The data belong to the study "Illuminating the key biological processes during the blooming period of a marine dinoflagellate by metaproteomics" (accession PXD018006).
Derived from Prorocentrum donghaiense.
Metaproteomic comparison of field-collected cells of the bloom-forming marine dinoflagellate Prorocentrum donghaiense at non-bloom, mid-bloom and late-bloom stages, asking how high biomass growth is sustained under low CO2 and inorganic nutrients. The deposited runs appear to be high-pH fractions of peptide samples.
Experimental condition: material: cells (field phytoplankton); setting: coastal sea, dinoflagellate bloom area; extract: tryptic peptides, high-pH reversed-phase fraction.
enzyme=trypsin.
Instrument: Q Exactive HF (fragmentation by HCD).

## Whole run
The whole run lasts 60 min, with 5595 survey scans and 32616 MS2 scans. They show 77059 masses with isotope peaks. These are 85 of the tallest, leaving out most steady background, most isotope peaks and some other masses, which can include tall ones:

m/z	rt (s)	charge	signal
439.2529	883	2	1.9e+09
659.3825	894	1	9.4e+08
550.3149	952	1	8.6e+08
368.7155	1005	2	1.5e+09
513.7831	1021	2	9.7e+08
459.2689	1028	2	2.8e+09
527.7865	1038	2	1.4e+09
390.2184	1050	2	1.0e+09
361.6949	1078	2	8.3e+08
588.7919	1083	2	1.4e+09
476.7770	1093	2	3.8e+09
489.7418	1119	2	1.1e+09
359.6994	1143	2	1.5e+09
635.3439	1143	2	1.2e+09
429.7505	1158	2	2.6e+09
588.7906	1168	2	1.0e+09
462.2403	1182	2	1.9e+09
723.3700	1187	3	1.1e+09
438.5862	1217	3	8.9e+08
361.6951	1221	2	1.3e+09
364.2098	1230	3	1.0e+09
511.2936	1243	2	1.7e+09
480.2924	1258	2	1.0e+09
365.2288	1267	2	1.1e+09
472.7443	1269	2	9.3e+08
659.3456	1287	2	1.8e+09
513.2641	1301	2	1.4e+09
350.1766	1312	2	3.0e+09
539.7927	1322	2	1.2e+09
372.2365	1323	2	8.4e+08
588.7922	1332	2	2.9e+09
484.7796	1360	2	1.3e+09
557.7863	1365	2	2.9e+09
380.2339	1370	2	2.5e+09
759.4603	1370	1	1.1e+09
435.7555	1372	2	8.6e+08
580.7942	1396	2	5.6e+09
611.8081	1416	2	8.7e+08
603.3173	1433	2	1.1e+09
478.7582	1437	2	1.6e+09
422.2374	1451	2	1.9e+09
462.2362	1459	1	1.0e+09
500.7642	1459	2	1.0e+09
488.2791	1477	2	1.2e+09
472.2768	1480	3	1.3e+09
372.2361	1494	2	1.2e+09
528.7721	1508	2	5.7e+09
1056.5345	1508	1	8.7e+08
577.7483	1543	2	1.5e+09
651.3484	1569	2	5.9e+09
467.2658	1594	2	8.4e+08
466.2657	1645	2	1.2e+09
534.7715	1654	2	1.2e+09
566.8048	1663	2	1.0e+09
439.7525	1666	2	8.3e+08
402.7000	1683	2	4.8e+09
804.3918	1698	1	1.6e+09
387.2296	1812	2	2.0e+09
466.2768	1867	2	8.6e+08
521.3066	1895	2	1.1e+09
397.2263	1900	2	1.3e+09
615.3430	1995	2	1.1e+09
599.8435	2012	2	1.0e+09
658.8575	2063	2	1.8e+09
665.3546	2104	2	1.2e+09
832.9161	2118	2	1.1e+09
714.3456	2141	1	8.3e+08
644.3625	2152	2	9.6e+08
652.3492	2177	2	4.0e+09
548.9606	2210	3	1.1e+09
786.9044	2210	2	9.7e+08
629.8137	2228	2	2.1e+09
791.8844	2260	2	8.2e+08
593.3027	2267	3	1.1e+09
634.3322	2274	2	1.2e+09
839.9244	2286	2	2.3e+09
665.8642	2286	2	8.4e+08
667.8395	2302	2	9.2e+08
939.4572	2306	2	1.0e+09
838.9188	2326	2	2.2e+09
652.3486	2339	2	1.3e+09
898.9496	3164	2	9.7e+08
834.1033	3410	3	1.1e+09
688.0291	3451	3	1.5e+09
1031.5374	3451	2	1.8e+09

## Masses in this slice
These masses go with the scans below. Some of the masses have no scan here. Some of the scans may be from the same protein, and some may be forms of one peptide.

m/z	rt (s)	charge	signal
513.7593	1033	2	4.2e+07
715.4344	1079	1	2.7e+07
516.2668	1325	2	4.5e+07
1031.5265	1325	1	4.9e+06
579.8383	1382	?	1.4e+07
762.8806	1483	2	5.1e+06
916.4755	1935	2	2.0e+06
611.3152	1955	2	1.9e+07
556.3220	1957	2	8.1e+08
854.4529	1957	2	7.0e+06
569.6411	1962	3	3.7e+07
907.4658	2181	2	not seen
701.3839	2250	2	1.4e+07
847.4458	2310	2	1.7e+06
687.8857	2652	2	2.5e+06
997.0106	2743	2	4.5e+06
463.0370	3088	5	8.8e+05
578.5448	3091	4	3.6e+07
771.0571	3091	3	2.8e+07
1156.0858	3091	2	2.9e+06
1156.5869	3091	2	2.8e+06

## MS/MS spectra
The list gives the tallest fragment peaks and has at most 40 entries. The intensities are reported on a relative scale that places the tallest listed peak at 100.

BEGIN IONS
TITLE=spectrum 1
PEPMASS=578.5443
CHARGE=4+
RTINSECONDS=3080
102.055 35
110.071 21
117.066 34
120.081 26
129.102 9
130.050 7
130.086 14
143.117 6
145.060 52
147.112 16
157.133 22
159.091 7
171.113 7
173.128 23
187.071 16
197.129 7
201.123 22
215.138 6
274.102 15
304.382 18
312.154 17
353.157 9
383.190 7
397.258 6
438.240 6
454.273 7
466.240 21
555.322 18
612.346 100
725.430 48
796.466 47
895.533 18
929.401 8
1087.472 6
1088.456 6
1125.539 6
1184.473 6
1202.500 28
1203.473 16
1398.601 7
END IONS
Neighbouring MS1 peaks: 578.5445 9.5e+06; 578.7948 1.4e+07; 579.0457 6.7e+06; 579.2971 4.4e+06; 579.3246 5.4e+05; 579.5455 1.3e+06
Interpreted peaks:
* 102.055 = Imm-E
* 110.071 = Imm-H
* 117.066 = a2
* 120.081 = Imm-F
* 129.102 = y1-H2O
* 130.086 = y1-NH3
* 143.117 = internal VA-CO
* 145.060 = b2
* 147.112 = y1
* 171.113 = internal VA
* 173.128 = internal TV-CO
* 187.071 = internal GE
* 197.129 = internal LT-H2O
* 201.123 = internal TV
* 215.138 = internal LT
* 274.102 = b3
* 353.157 = internal GTGH
* 397.258 = y3
* 454.273 = y4
* 555.322 = y5
* 612.346 = y6
* 725.430 = y7
* 796.466 = y8
* 895.533 = y9
* 1087.472 = b10
* 1184.473 = b11-H2O
* 1202.500 = b11
* 1398.601 = b13-H2O
Likeliest peptide: SGETEDHFLADLTVALGTGHLK, 99%
Protein: phosphopyruvate hydratase (PCOR1329_LOCUS19558, A0ABN9RDG4, Prorocentrum cordatum)

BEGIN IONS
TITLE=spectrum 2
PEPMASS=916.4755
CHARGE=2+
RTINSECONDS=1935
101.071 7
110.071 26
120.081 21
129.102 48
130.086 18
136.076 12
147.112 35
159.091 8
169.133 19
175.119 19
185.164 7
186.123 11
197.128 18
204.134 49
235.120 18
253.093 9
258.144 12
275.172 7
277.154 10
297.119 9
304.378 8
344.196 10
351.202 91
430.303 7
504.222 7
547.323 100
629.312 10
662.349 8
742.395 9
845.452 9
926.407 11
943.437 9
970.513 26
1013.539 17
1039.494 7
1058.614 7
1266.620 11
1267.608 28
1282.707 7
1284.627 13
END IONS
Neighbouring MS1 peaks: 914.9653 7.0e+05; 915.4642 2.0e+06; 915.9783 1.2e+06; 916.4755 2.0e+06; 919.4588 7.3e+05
Interpreted peaks:
* 101.071 = a1
* 110.071 = Imm-H
* 120.081 = Imm-F
* 129.102 = y1-H2O
* 130.086 = y1-NH3
* 147.112 = y1
* 169.133 = internal PV-CO
* 186.123 = y2-H2O
* 197.128 = internal PV
* 204.134 = y2
* 235.120 = internal PH
* 297.119 = b3-H2O
* 344.196 = internal PVF
* 351.202 = y3
* 547.323 = y5
* 629.312 = internal PHSHAV
* 662.349 = y6
* 926.407 = b9-NH3
* 943.437 = b9
* 1039.494 = b10-NH3
* 1058.614 = y10
* 1266.620 = b12-H2O
* 1267.608 = b12-NH3
* 1282.707 = y12
* 1284.627 = b12
Likeliest peptide: QADPHSHAVILDPVFGK as its M+1 isotope, 99%
Protein: 6-phosphogluconolactonase (PCOR1329_LOCUS42075, A0ABN9TT29, Prorocentrum cordatum)

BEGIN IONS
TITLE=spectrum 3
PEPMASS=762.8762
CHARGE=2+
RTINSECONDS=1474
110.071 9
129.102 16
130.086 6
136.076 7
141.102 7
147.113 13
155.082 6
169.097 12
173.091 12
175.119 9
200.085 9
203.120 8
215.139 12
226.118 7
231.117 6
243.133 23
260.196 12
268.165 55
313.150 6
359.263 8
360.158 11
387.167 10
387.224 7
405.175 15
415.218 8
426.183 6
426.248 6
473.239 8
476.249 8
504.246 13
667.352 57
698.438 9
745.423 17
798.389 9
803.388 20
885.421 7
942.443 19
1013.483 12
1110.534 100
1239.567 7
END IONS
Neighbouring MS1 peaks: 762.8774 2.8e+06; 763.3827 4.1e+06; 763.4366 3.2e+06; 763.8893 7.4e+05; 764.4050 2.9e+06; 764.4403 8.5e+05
Interpreted peaks:
* 141.102 = internal PA-CO
* 155.082 = b2-H2O
* 169.097 = internal PA
* 173.091 = b2
* 175.119 = y1
* 215.139 = internal TL
* 226.118 = internal PAG
* 243.133 = internal LE
* 268.165 = b3-H2O
* 313.150 = internal PAGS
* 387.224 = a4
* 415.218 = b4
* 426.248 = y4
* 667.352 = y7
* 798.389 = y8
* 885.421 = y9
* 942.443 = y10
* 1013.483 = y11
* 1110.534 = y12
* 1239.567 = y13
Likeliest peptide: ATLEPAGSMPSGPPGR, 99%
Protein: 6-phosphogluconolactonase (PCOR1329_LOCUS42075, A0ABN9TT29, Prorocentrum cordatum)

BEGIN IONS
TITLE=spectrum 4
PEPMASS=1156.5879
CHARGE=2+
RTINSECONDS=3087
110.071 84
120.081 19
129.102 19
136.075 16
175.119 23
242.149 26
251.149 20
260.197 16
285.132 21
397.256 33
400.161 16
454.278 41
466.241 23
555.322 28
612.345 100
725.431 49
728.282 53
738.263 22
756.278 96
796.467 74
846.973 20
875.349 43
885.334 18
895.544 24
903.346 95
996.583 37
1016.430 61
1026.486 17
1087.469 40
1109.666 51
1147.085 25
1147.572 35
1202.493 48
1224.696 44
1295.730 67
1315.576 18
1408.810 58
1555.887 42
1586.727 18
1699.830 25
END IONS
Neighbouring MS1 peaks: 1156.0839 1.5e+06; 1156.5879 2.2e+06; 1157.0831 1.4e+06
Interpreted peaks:
* 110.071 = Imm-H
* 120.081 = Imm-F
* 129.102 = y1-H2O
* 242.149 = internal ALG
* 251.149 = internal HL
* 260.197 = y2
* 285.132 = internal HF
* 397.256 = y3
* 400.161 = internal DHF
* 454.278 = y4
* 555.322 = y5
* 612.345 = y6
* 725.431 = y7
* 728.282 = a7
* 738.263 = b7-H2O
* 756.278 = b7
* 796.467 = y8
* 846.973 = y16++
* 875.349 = a8
* 885.334 = b8-H2O
* 903.346 = b8
* 996.583 = y10
* 1016.430 = b9
* 1026.486 = b20++
* 1087.469 = b10
* 1109.666 = y11
* 1147.085 = parent-H2O++
* 1147.572 = parent-NH3++
* 1202.493 = b11
* 1224.696 = y12
* 1295.730 = y13
* 1315.576 = b12
* 1408.810 = y14
* 1555.887 = y15
* 1586.727 = b15
Likeliest peptide: SGETEDHFLADLTVALGTGHLK as its M+1 isotope, 99%
Protein: phosphopyruvate hydratase (PCOR1329_LOCUS19558, A0ABN9RDG4, Prorocentrum cordatum)

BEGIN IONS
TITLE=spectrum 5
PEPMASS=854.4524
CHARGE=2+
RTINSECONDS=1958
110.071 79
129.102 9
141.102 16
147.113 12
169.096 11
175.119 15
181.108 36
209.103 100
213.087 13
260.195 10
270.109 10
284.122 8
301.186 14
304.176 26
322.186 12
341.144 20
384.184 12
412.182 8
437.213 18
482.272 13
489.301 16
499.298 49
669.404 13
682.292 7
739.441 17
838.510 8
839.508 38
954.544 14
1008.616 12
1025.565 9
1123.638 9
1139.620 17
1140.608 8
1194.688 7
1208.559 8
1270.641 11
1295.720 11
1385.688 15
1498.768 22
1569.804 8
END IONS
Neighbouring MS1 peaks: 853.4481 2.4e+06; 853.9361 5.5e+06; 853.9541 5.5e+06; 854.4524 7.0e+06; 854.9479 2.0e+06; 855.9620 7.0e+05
Interpreted peaks:
* 110.071 = Imm-H
* 129.102 = y1-H2O
* 141.102 = a2
* 147.113 = y1
* 169.096 = b2
* 260.195 = y2
* 270.109 = internal PDG
* 284.122 = b3
* 341.144 = b4
* 384.184 = a5
* 412.182 = b5
* 489.301 = y4
* 739.441 = y6
* 838.510 = y7
* 839.508 = y7 isotope
* 1008.616 = y9
* 1123.638 = y10
* 1194.688 = y11
* 1295.720 = y12
Likeliest peptide: APDGATADGLVHITQIK as its M+1 isotope, 90%
Protein: S1 motif domain-containing protein (PCOR1329_LOCUS15456, A0ABN9QXA7, Prorocentrum cordatum)

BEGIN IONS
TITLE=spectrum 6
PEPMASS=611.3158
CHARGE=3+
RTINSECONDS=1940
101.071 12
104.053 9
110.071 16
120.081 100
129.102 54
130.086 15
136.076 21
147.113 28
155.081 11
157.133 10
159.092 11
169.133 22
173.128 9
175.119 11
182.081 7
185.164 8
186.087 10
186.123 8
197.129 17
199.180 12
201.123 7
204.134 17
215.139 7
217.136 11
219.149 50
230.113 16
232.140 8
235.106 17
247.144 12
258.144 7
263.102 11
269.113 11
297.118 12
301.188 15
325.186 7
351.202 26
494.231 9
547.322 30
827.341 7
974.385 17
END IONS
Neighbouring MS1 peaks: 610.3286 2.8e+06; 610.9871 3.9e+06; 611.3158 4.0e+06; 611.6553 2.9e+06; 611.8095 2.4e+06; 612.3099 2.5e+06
Interpreted peaks:
* 110.071 = Imm-H
* 120.081 = Imm-F
* 129.102 = y1-H2O
* 130.086 = y1-NH3
* 147.113 = y1
* 186.123 = y2-H2O
* 204.134 = y2
* 351.202 = y3
* 547.322 = y5
* 827.341 = b8-H2O
Likeliest peptide: Q[Deamidated]ADPHSHAVILDPVFGK, 55%; else QADPHSHAVILDPVFGK as its M+1 isotope, 25%
A deamidated peptide is hard to tell from a heavier isotope of the unmodified one.
Protein: 6-phosphogluconolactonase (PCOR1329_LOCUS42075, A0ABN9TT29, Prorocentrum cordatum), if the peptide is right

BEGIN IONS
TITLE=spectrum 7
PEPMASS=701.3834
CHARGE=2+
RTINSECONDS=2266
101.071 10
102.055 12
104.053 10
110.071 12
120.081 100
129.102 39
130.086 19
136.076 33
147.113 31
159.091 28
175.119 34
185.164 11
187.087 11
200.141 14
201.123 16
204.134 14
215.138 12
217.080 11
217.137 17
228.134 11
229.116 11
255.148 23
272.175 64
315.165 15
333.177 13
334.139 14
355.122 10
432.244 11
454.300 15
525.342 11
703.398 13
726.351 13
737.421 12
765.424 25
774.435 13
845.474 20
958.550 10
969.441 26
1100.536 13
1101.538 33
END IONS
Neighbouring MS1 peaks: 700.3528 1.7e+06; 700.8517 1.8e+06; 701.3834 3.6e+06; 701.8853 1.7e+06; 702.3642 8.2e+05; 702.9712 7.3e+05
Interpreted peaks:
* 101.071 = a2
* 102.055 = Imm-E
* 129.102 = y1-H2O
* 130.086 = y1-NH3
* 147.113 = y1
* 200.141 = a3
* 204.134 = y2
* 228.134 = b3
* 315.165 = b4
* 333.177 = y3
* 432.244 = y4
* 703.398 = y7
* 774.435 = y8
* 845.474 = y9
* 958.550 = y10
Likeliest peptide: AGVSELAASLAVEGK, 99%
Protein: Protochlorophyllide reductase (PCOR1329_LOCUS56614, A0ABN9VFX6, Prorocentrum cordatum)

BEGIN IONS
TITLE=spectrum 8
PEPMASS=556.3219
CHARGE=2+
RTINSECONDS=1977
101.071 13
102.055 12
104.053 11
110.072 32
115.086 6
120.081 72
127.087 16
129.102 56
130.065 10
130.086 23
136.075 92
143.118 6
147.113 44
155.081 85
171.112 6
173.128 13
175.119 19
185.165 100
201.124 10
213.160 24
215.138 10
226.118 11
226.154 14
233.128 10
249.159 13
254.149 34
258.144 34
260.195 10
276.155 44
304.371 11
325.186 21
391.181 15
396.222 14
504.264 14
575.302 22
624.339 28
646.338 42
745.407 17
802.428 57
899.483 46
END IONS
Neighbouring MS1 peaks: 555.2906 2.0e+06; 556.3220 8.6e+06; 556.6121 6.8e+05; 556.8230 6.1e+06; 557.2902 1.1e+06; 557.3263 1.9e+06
Interpreted peaks: none
Likeliest peptide: no reliable match

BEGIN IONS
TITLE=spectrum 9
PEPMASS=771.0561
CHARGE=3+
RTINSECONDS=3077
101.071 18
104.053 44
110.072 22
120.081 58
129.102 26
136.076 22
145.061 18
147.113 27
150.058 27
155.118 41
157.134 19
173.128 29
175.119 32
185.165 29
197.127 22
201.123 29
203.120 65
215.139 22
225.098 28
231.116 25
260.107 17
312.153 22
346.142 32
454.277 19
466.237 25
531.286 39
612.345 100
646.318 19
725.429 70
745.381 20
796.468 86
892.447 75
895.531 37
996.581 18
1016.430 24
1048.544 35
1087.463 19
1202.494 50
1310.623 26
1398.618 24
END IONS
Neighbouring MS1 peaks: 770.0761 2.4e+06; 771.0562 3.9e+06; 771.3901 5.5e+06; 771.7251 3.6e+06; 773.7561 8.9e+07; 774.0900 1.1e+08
The same neutral mass as scan 1, at another charge and at about the same time. The peaks in common include that scan's b10, b11, y1, y4, y6, y7, y8 and y9.
Interpreted peaks:
* 110.072 = Imm-H
* 120.081 = Imm-F
* 129.102 = y1-H2O
* 145.061 = b2
* 147.113 = y1
* 173.128 = internal TV-CO
* 197.127 = internal LT-H2O
* 201.123 = internal TV
* 215.139 = internal LT
* 454.277 = y4
* 612.345 = y6
* 725.429 = y7
* 796.468 = y8
* 895.531 = y9
* 996.581 = y10
* 1016.430 = b9
* 1087.463 = b10
* 1202.494 = b11
* 1398.618 = b13-H2O
Likeliest peptide: SGETEDHFLADLTVALGTGHLK, 99%
Protein: phosphopyruvate hydratase (PCOR1329_LOCUS19558, A0ABN9RDG4, Prorocentrum cordatum)

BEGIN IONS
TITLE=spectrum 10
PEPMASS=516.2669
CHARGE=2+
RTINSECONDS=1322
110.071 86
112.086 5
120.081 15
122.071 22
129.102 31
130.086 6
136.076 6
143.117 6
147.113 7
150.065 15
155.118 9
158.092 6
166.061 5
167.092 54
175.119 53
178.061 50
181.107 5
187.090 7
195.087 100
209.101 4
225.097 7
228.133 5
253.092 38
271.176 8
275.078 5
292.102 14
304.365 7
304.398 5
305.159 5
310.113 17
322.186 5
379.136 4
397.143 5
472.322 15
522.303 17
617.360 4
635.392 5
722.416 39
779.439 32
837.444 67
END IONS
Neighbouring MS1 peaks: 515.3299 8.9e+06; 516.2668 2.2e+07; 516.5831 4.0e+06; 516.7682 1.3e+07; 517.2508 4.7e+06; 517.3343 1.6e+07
Interpreted peaks:
* 110.071 = Imm-H
* 112.086 = Imm-R-NH3
* 120.081 = Imm-F
* 158.092 = y1-NH3
* 167.092 = a2
* 175.119 = y1
* 195.087 = b2
* 225.097 = internal HD-CO
* 253.092 = internal HD
* 292.102 = b3-H2O
* 305.159 = y2-NH3
* 310.113 = b3
* 322.186 = y2
* 379.136 = b4-H2O
* 397.143 = b4
* 522.303 = y4
* 635.392 = y5
* 722.416 = y6
* 837.444 = y7
Likeliest peptide: GHDSITVFR, 99%
Protein: 6-phosphogluconolactonase (PCOR1329_LOCUS42075, A0ABN9TT29, Prorocentrum cordatum)

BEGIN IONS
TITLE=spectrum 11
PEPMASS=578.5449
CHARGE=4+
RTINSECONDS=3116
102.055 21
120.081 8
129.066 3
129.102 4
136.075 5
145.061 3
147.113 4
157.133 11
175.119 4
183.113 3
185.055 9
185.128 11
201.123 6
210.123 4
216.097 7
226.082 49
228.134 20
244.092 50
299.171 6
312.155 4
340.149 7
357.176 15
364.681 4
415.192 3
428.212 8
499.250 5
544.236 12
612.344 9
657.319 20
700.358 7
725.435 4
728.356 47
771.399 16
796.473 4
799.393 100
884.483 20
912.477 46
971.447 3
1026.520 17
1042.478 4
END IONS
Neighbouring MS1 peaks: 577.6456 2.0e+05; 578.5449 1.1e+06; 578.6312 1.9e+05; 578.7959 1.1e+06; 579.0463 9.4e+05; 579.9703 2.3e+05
Same precursor as scan 1. Recurring here: scan 1's b2, y1, y6, y7 and y8.
Interpreted peaks:
* 102.055 = Imm-E
* 120.081 = Imm-F
* 129.102 = y1-H2O
* 145.061 = b2
* 147.113 = y1
* 544.236 = b10++
* 612.344 = y6
* 725.435 = y7
* 796.473 = y8
Likeliest peptide: SGETEDHFLADLTVALGTGHLK, 90%
Protein: phosphopyruvate hydratase (PCOR1329_LOCUS19558, A0ABN9RDG4, Prorocentrum cordatum)

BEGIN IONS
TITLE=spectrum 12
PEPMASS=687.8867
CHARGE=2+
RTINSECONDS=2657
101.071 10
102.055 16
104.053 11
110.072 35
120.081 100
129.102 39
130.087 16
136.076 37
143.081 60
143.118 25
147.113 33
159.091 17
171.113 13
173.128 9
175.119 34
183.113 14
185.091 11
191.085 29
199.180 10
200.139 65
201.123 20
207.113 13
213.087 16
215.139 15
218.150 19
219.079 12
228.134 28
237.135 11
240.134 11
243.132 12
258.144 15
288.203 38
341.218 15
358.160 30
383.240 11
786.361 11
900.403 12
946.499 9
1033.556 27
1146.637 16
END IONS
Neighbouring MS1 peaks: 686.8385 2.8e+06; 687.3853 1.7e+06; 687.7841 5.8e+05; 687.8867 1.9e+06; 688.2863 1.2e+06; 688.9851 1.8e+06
Interpreted peaks: none
Likeliest peptide: no reliable match

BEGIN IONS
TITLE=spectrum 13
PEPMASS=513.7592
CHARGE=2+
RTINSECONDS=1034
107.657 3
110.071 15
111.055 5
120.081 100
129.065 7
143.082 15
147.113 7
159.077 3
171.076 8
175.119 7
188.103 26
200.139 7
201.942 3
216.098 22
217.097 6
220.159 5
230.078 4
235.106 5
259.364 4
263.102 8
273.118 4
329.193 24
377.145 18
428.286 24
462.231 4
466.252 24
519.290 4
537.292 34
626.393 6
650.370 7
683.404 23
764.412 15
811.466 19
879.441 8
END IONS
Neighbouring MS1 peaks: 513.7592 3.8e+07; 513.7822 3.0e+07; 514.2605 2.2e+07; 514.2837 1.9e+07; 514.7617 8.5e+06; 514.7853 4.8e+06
Interpreted peaks:
* 110.071 = Imm-H
* 120.081 = Imm-F
* 175.119 = y1
* 230.078 = internal DN
* 235.106 = a2
* 263.102 = b2
* 329.193 = y3
* 377.145 = b3
* 466.252 = y4
* 537.292 = y5
* 650.370 = y6
* 764.412 = y7
* 879.441 = y8
Likeliest peptide: FDNLAHGPR, 99%
Protein: 6-phosphogluconolactonase (PCOR1329_LOCUS42075, A0ABN9TT29, Prorocentrum cordatum)

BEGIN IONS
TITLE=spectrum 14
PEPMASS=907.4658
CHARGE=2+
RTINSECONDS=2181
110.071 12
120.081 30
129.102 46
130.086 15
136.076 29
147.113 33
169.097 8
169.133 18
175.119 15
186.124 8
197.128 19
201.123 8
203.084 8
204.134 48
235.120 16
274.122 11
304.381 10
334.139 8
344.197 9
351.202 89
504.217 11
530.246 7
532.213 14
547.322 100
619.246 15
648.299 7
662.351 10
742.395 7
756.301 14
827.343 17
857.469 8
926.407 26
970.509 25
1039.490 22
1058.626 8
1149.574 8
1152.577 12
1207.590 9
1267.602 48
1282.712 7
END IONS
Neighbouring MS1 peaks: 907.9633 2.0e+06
Interpreted peaks:
* 110.071 = Imm-H
* 120.081 = Imm-F
* 129.102 = y1-H2O
* 130.086 = y1-NH3
* 147.113 = y1
* 169.133 = internal PV-CO
* 186.124 = y2-H2O
* 197.128 = internal PV
* 204.134 = y2
* 235.120 = internal PH
* 344.197 = internal PVF
* 351.202 = y3
* 504.217 = a5
* 530.246 = internal PHSHA
* 532.213 = b5
* 547.322 = y5
* 619.246 = b6
* 662.351 = y6
* 756.301 = b7
* 827.343 = b8
* 926.407 = b9
* 1039.490 = b10
* 1058.626 = y10
* 1152.577 = b11
* 1267.602 = b12
* 1282.712 = y12
Likeliest peptide: [Gln->pyro-Glu]-QADPHSHAVILDPVFGK, 99%
Protein: 6-phosphogluconolactonase (PCOR1329_LOCUS42075, A0ABN9TT29, Prorocentrum cordatum)

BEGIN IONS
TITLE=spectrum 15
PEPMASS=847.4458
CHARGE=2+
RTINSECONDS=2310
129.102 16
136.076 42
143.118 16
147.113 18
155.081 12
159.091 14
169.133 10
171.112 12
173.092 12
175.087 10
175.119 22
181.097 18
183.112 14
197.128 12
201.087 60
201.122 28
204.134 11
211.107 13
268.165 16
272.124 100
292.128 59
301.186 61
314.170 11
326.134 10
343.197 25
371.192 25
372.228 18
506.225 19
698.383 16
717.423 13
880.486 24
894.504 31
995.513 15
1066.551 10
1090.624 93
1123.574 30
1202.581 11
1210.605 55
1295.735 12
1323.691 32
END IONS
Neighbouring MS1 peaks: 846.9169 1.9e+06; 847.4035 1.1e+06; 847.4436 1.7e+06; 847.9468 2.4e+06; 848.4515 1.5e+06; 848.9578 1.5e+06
Interpreted peaks:
* 136.076 = Imm-Y
* 143.118 = internal AV-CO
* 171.112 = internal AV
* 173.092 = a2
* 175.119 = y1
* 183.112 = internal LS-H2O
* 201.087 = b2
* 201.122 = internal LS
* 272.124 = b3
* 343.197 = a4
* 371.192 = b4
* 717.423 = y6
* 880.486 = y7
* 995.513 = y8
* 1066.551 = y9
* 1123.574 = y10
* 1210.605 = y11
* 1323.691 = y12
Likeliest peptide: AEAVLSGADYSLLQTR, 90%
Protein: Uncharacterized protein (PCOR1329_LOCUS77233, A0ABN9XJJ5, Prorocentrum cordatum)

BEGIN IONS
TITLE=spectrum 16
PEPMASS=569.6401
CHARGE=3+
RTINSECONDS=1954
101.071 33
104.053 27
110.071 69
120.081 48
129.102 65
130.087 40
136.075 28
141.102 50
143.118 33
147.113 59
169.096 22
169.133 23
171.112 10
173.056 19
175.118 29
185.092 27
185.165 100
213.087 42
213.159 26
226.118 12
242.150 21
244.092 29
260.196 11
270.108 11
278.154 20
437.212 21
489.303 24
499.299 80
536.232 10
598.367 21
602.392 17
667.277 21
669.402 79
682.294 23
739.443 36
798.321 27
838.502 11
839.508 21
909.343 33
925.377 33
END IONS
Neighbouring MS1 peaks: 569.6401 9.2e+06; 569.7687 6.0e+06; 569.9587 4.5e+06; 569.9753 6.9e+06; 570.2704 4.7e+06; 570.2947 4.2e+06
Interpreted peaks:
* 101.071 = Imm-Q
* 110.071 = Imm-H
* 129.102 = y1-H2O
* 130.087 = y1-NH3
* 141.102 = a2
* 147.113 = y1
* 169.096 = b2
* 244.092 = internal DGA
* 260.196 = y2
* 270.108 = internal PDG
* 489.303 = y4
* 602.392 = y5
* 739.443 = y6
* 838.502 = y7
Likeliest peptide: APDGATADGLVHITQIK, 90%
Protein: S1 motif domain-containing protein (PCOR1329_LOCUS15456, A0ABN9QXA7, Prorocentrum cordatum)

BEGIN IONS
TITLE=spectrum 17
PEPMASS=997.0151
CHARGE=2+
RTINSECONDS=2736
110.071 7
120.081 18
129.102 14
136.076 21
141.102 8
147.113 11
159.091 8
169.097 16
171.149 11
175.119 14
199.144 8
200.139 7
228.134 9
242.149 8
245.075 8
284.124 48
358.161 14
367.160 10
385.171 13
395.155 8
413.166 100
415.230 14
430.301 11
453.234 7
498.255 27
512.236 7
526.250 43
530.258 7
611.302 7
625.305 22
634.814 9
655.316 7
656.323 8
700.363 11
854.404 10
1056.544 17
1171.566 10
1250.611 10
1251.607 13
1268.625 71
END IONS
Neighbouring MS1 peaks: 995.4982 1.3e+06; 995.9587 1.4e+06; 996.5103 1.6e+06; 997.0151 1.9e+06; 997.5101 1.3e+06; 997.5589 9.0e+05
Interpreted peaks:
* 129.102 = y1-H2O
* 147.113 = y1
* 159.091 = Imm-W
* 171.149 = a2
* 199.144 = b2
* 284.124 = internal PAD
* 358.161 = internal DQ[Deamidated]I
* 413.166 = internal PADQ[Deamidated]
* 415.230 = y4
* 526.250 = internal PADQ[Deamidated]I
* 530.258 = y5
* 611.302 = b6
* 634.814 = y12++
* 700.363 = y7
* 1056.544 = y10
* 1171.566 = y11
* 1250.611 = y12-H2O
* 1251.607 = y12-NH3
* 1268.625 = y12
Likeliest peptide: VVPADQ[Deamidated]IPDGWLGLDNGPK as its M+1 isotope, 45%; else VVPADQIPDGWLGLDNGPK as its M+2 isotope, 45%
A deamidated peptide is hard to tell from a heavier isotope of the unmodified one.
Protein: a variant or close relative of Phosphoglycerate kinase (PCOR1329_LOCUS83830, A0ABN9Y9N3, Prorocentrum cordatum)

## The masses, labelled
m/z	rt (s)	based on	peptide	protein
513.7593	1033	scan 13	FDNLAHGPR	6-phosphogluconolactonase (A0ABN9TT29)
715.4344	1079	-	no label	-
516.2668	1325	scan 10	GHDSITVFR	6-phosphogluconolactonase (A0ABN9TT29)
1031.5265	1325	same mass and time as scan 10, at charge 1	GHDSITVFR	6-phosphogluconolactonase (A0ABN9TT29)
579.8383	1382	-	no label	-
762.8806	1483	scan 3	ATLEPAGSMPSGPPGR	6-phosphogluconolactonase (A0ABN9TT29)
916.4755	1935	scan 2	QADPHSHAVILDPVFGK as its M+1 isotope	6-phosphogluconolactonase (A0ABN9TT29)
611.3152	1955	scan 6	Q[Deamidated]ADPHSHAVILDPVFGK (uncertain)	6-phosphogluconolactonase (A0ABN9TT29), if the peptide is right
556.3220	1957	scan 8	no label	-
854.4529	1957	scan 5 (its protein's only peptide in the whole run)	APDGATADGLVHITQIK as its M+1 isotope	S1 motif domain-containing protein (A0ABN9QXA7) (rests on one peptide)
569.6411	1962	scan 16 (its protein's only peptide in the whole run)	APDGATADGLVHITQIK	S1 motif domain-containing protein (A0ABN9QXA7) (rests on one peptide)
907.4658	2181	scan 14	[Gln->pyro-Glu]-QADPHSHAVILDPVFGK	6-phosphogluconolactonase (A0ABN9TT29)
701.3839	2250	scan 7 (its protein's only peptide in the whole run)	AGVSELAASLAVEGK	Protochlorophyllide reductase (A0ABN9VFX6) (rests on one peptide)
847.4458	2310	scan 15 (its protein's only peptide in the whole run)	AEAVLSGADYSLLQTR	Uncharacterized protein (A0ABN9XJJ5) (rests on one peptide)
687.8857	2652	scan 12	no label	-
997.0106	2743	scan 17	VVPADQ[Deamidated]IPDGWLGLDNGPK as its M+1 isotope (uncertain)	a variant or close relative of Phosphoglycerate kinase (A0ABN9Y9N3)
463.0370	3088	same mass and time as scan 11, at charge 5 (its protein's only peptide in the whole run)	SGETEDHFLADLTVALGTGHLK	phosphopyruvate hydratase (A0ABN9RDG4) (rests on one peptide)
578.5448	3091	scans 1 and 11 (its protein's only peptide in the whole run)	SGETEDHFLADLTVALGTGHLK	phosphopyruvate hydratase (A0ABN9RDG4) (rests on one peptide)
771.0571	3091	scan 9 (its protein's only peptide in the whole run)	SGETEDHFLADLTVALGTGHLK	phosphopyruvate hydratase (A0ABN9RDG4) (rests on one peptide)
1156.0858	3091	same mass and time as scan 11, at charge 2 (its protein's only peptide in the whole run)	SGETEDHFLADLTVALGTGHLK	phosphopyruvate hydratase (A0ABN9RDG4) (rests on one peptide)
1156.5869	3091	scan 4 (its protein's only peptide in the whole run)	SGETEDHFLADLTVALGTGHLK as its M+1 isotope	phosphopyruvate hydratase (A0ABN9RDG4) (rests on one peptide)

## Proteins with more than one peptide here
- Scans 2, 3, 10, 13 and 14: 4 peptides of 6-phosphogluconolactonase (PCOR1329_LOCUS42075, A0ABN9TT29, Prorocentrum cordatum). These scans cover residues 51-59, 214-230, 250-265 and 357-365 of its 471 residues. Scan 6 may belong here too.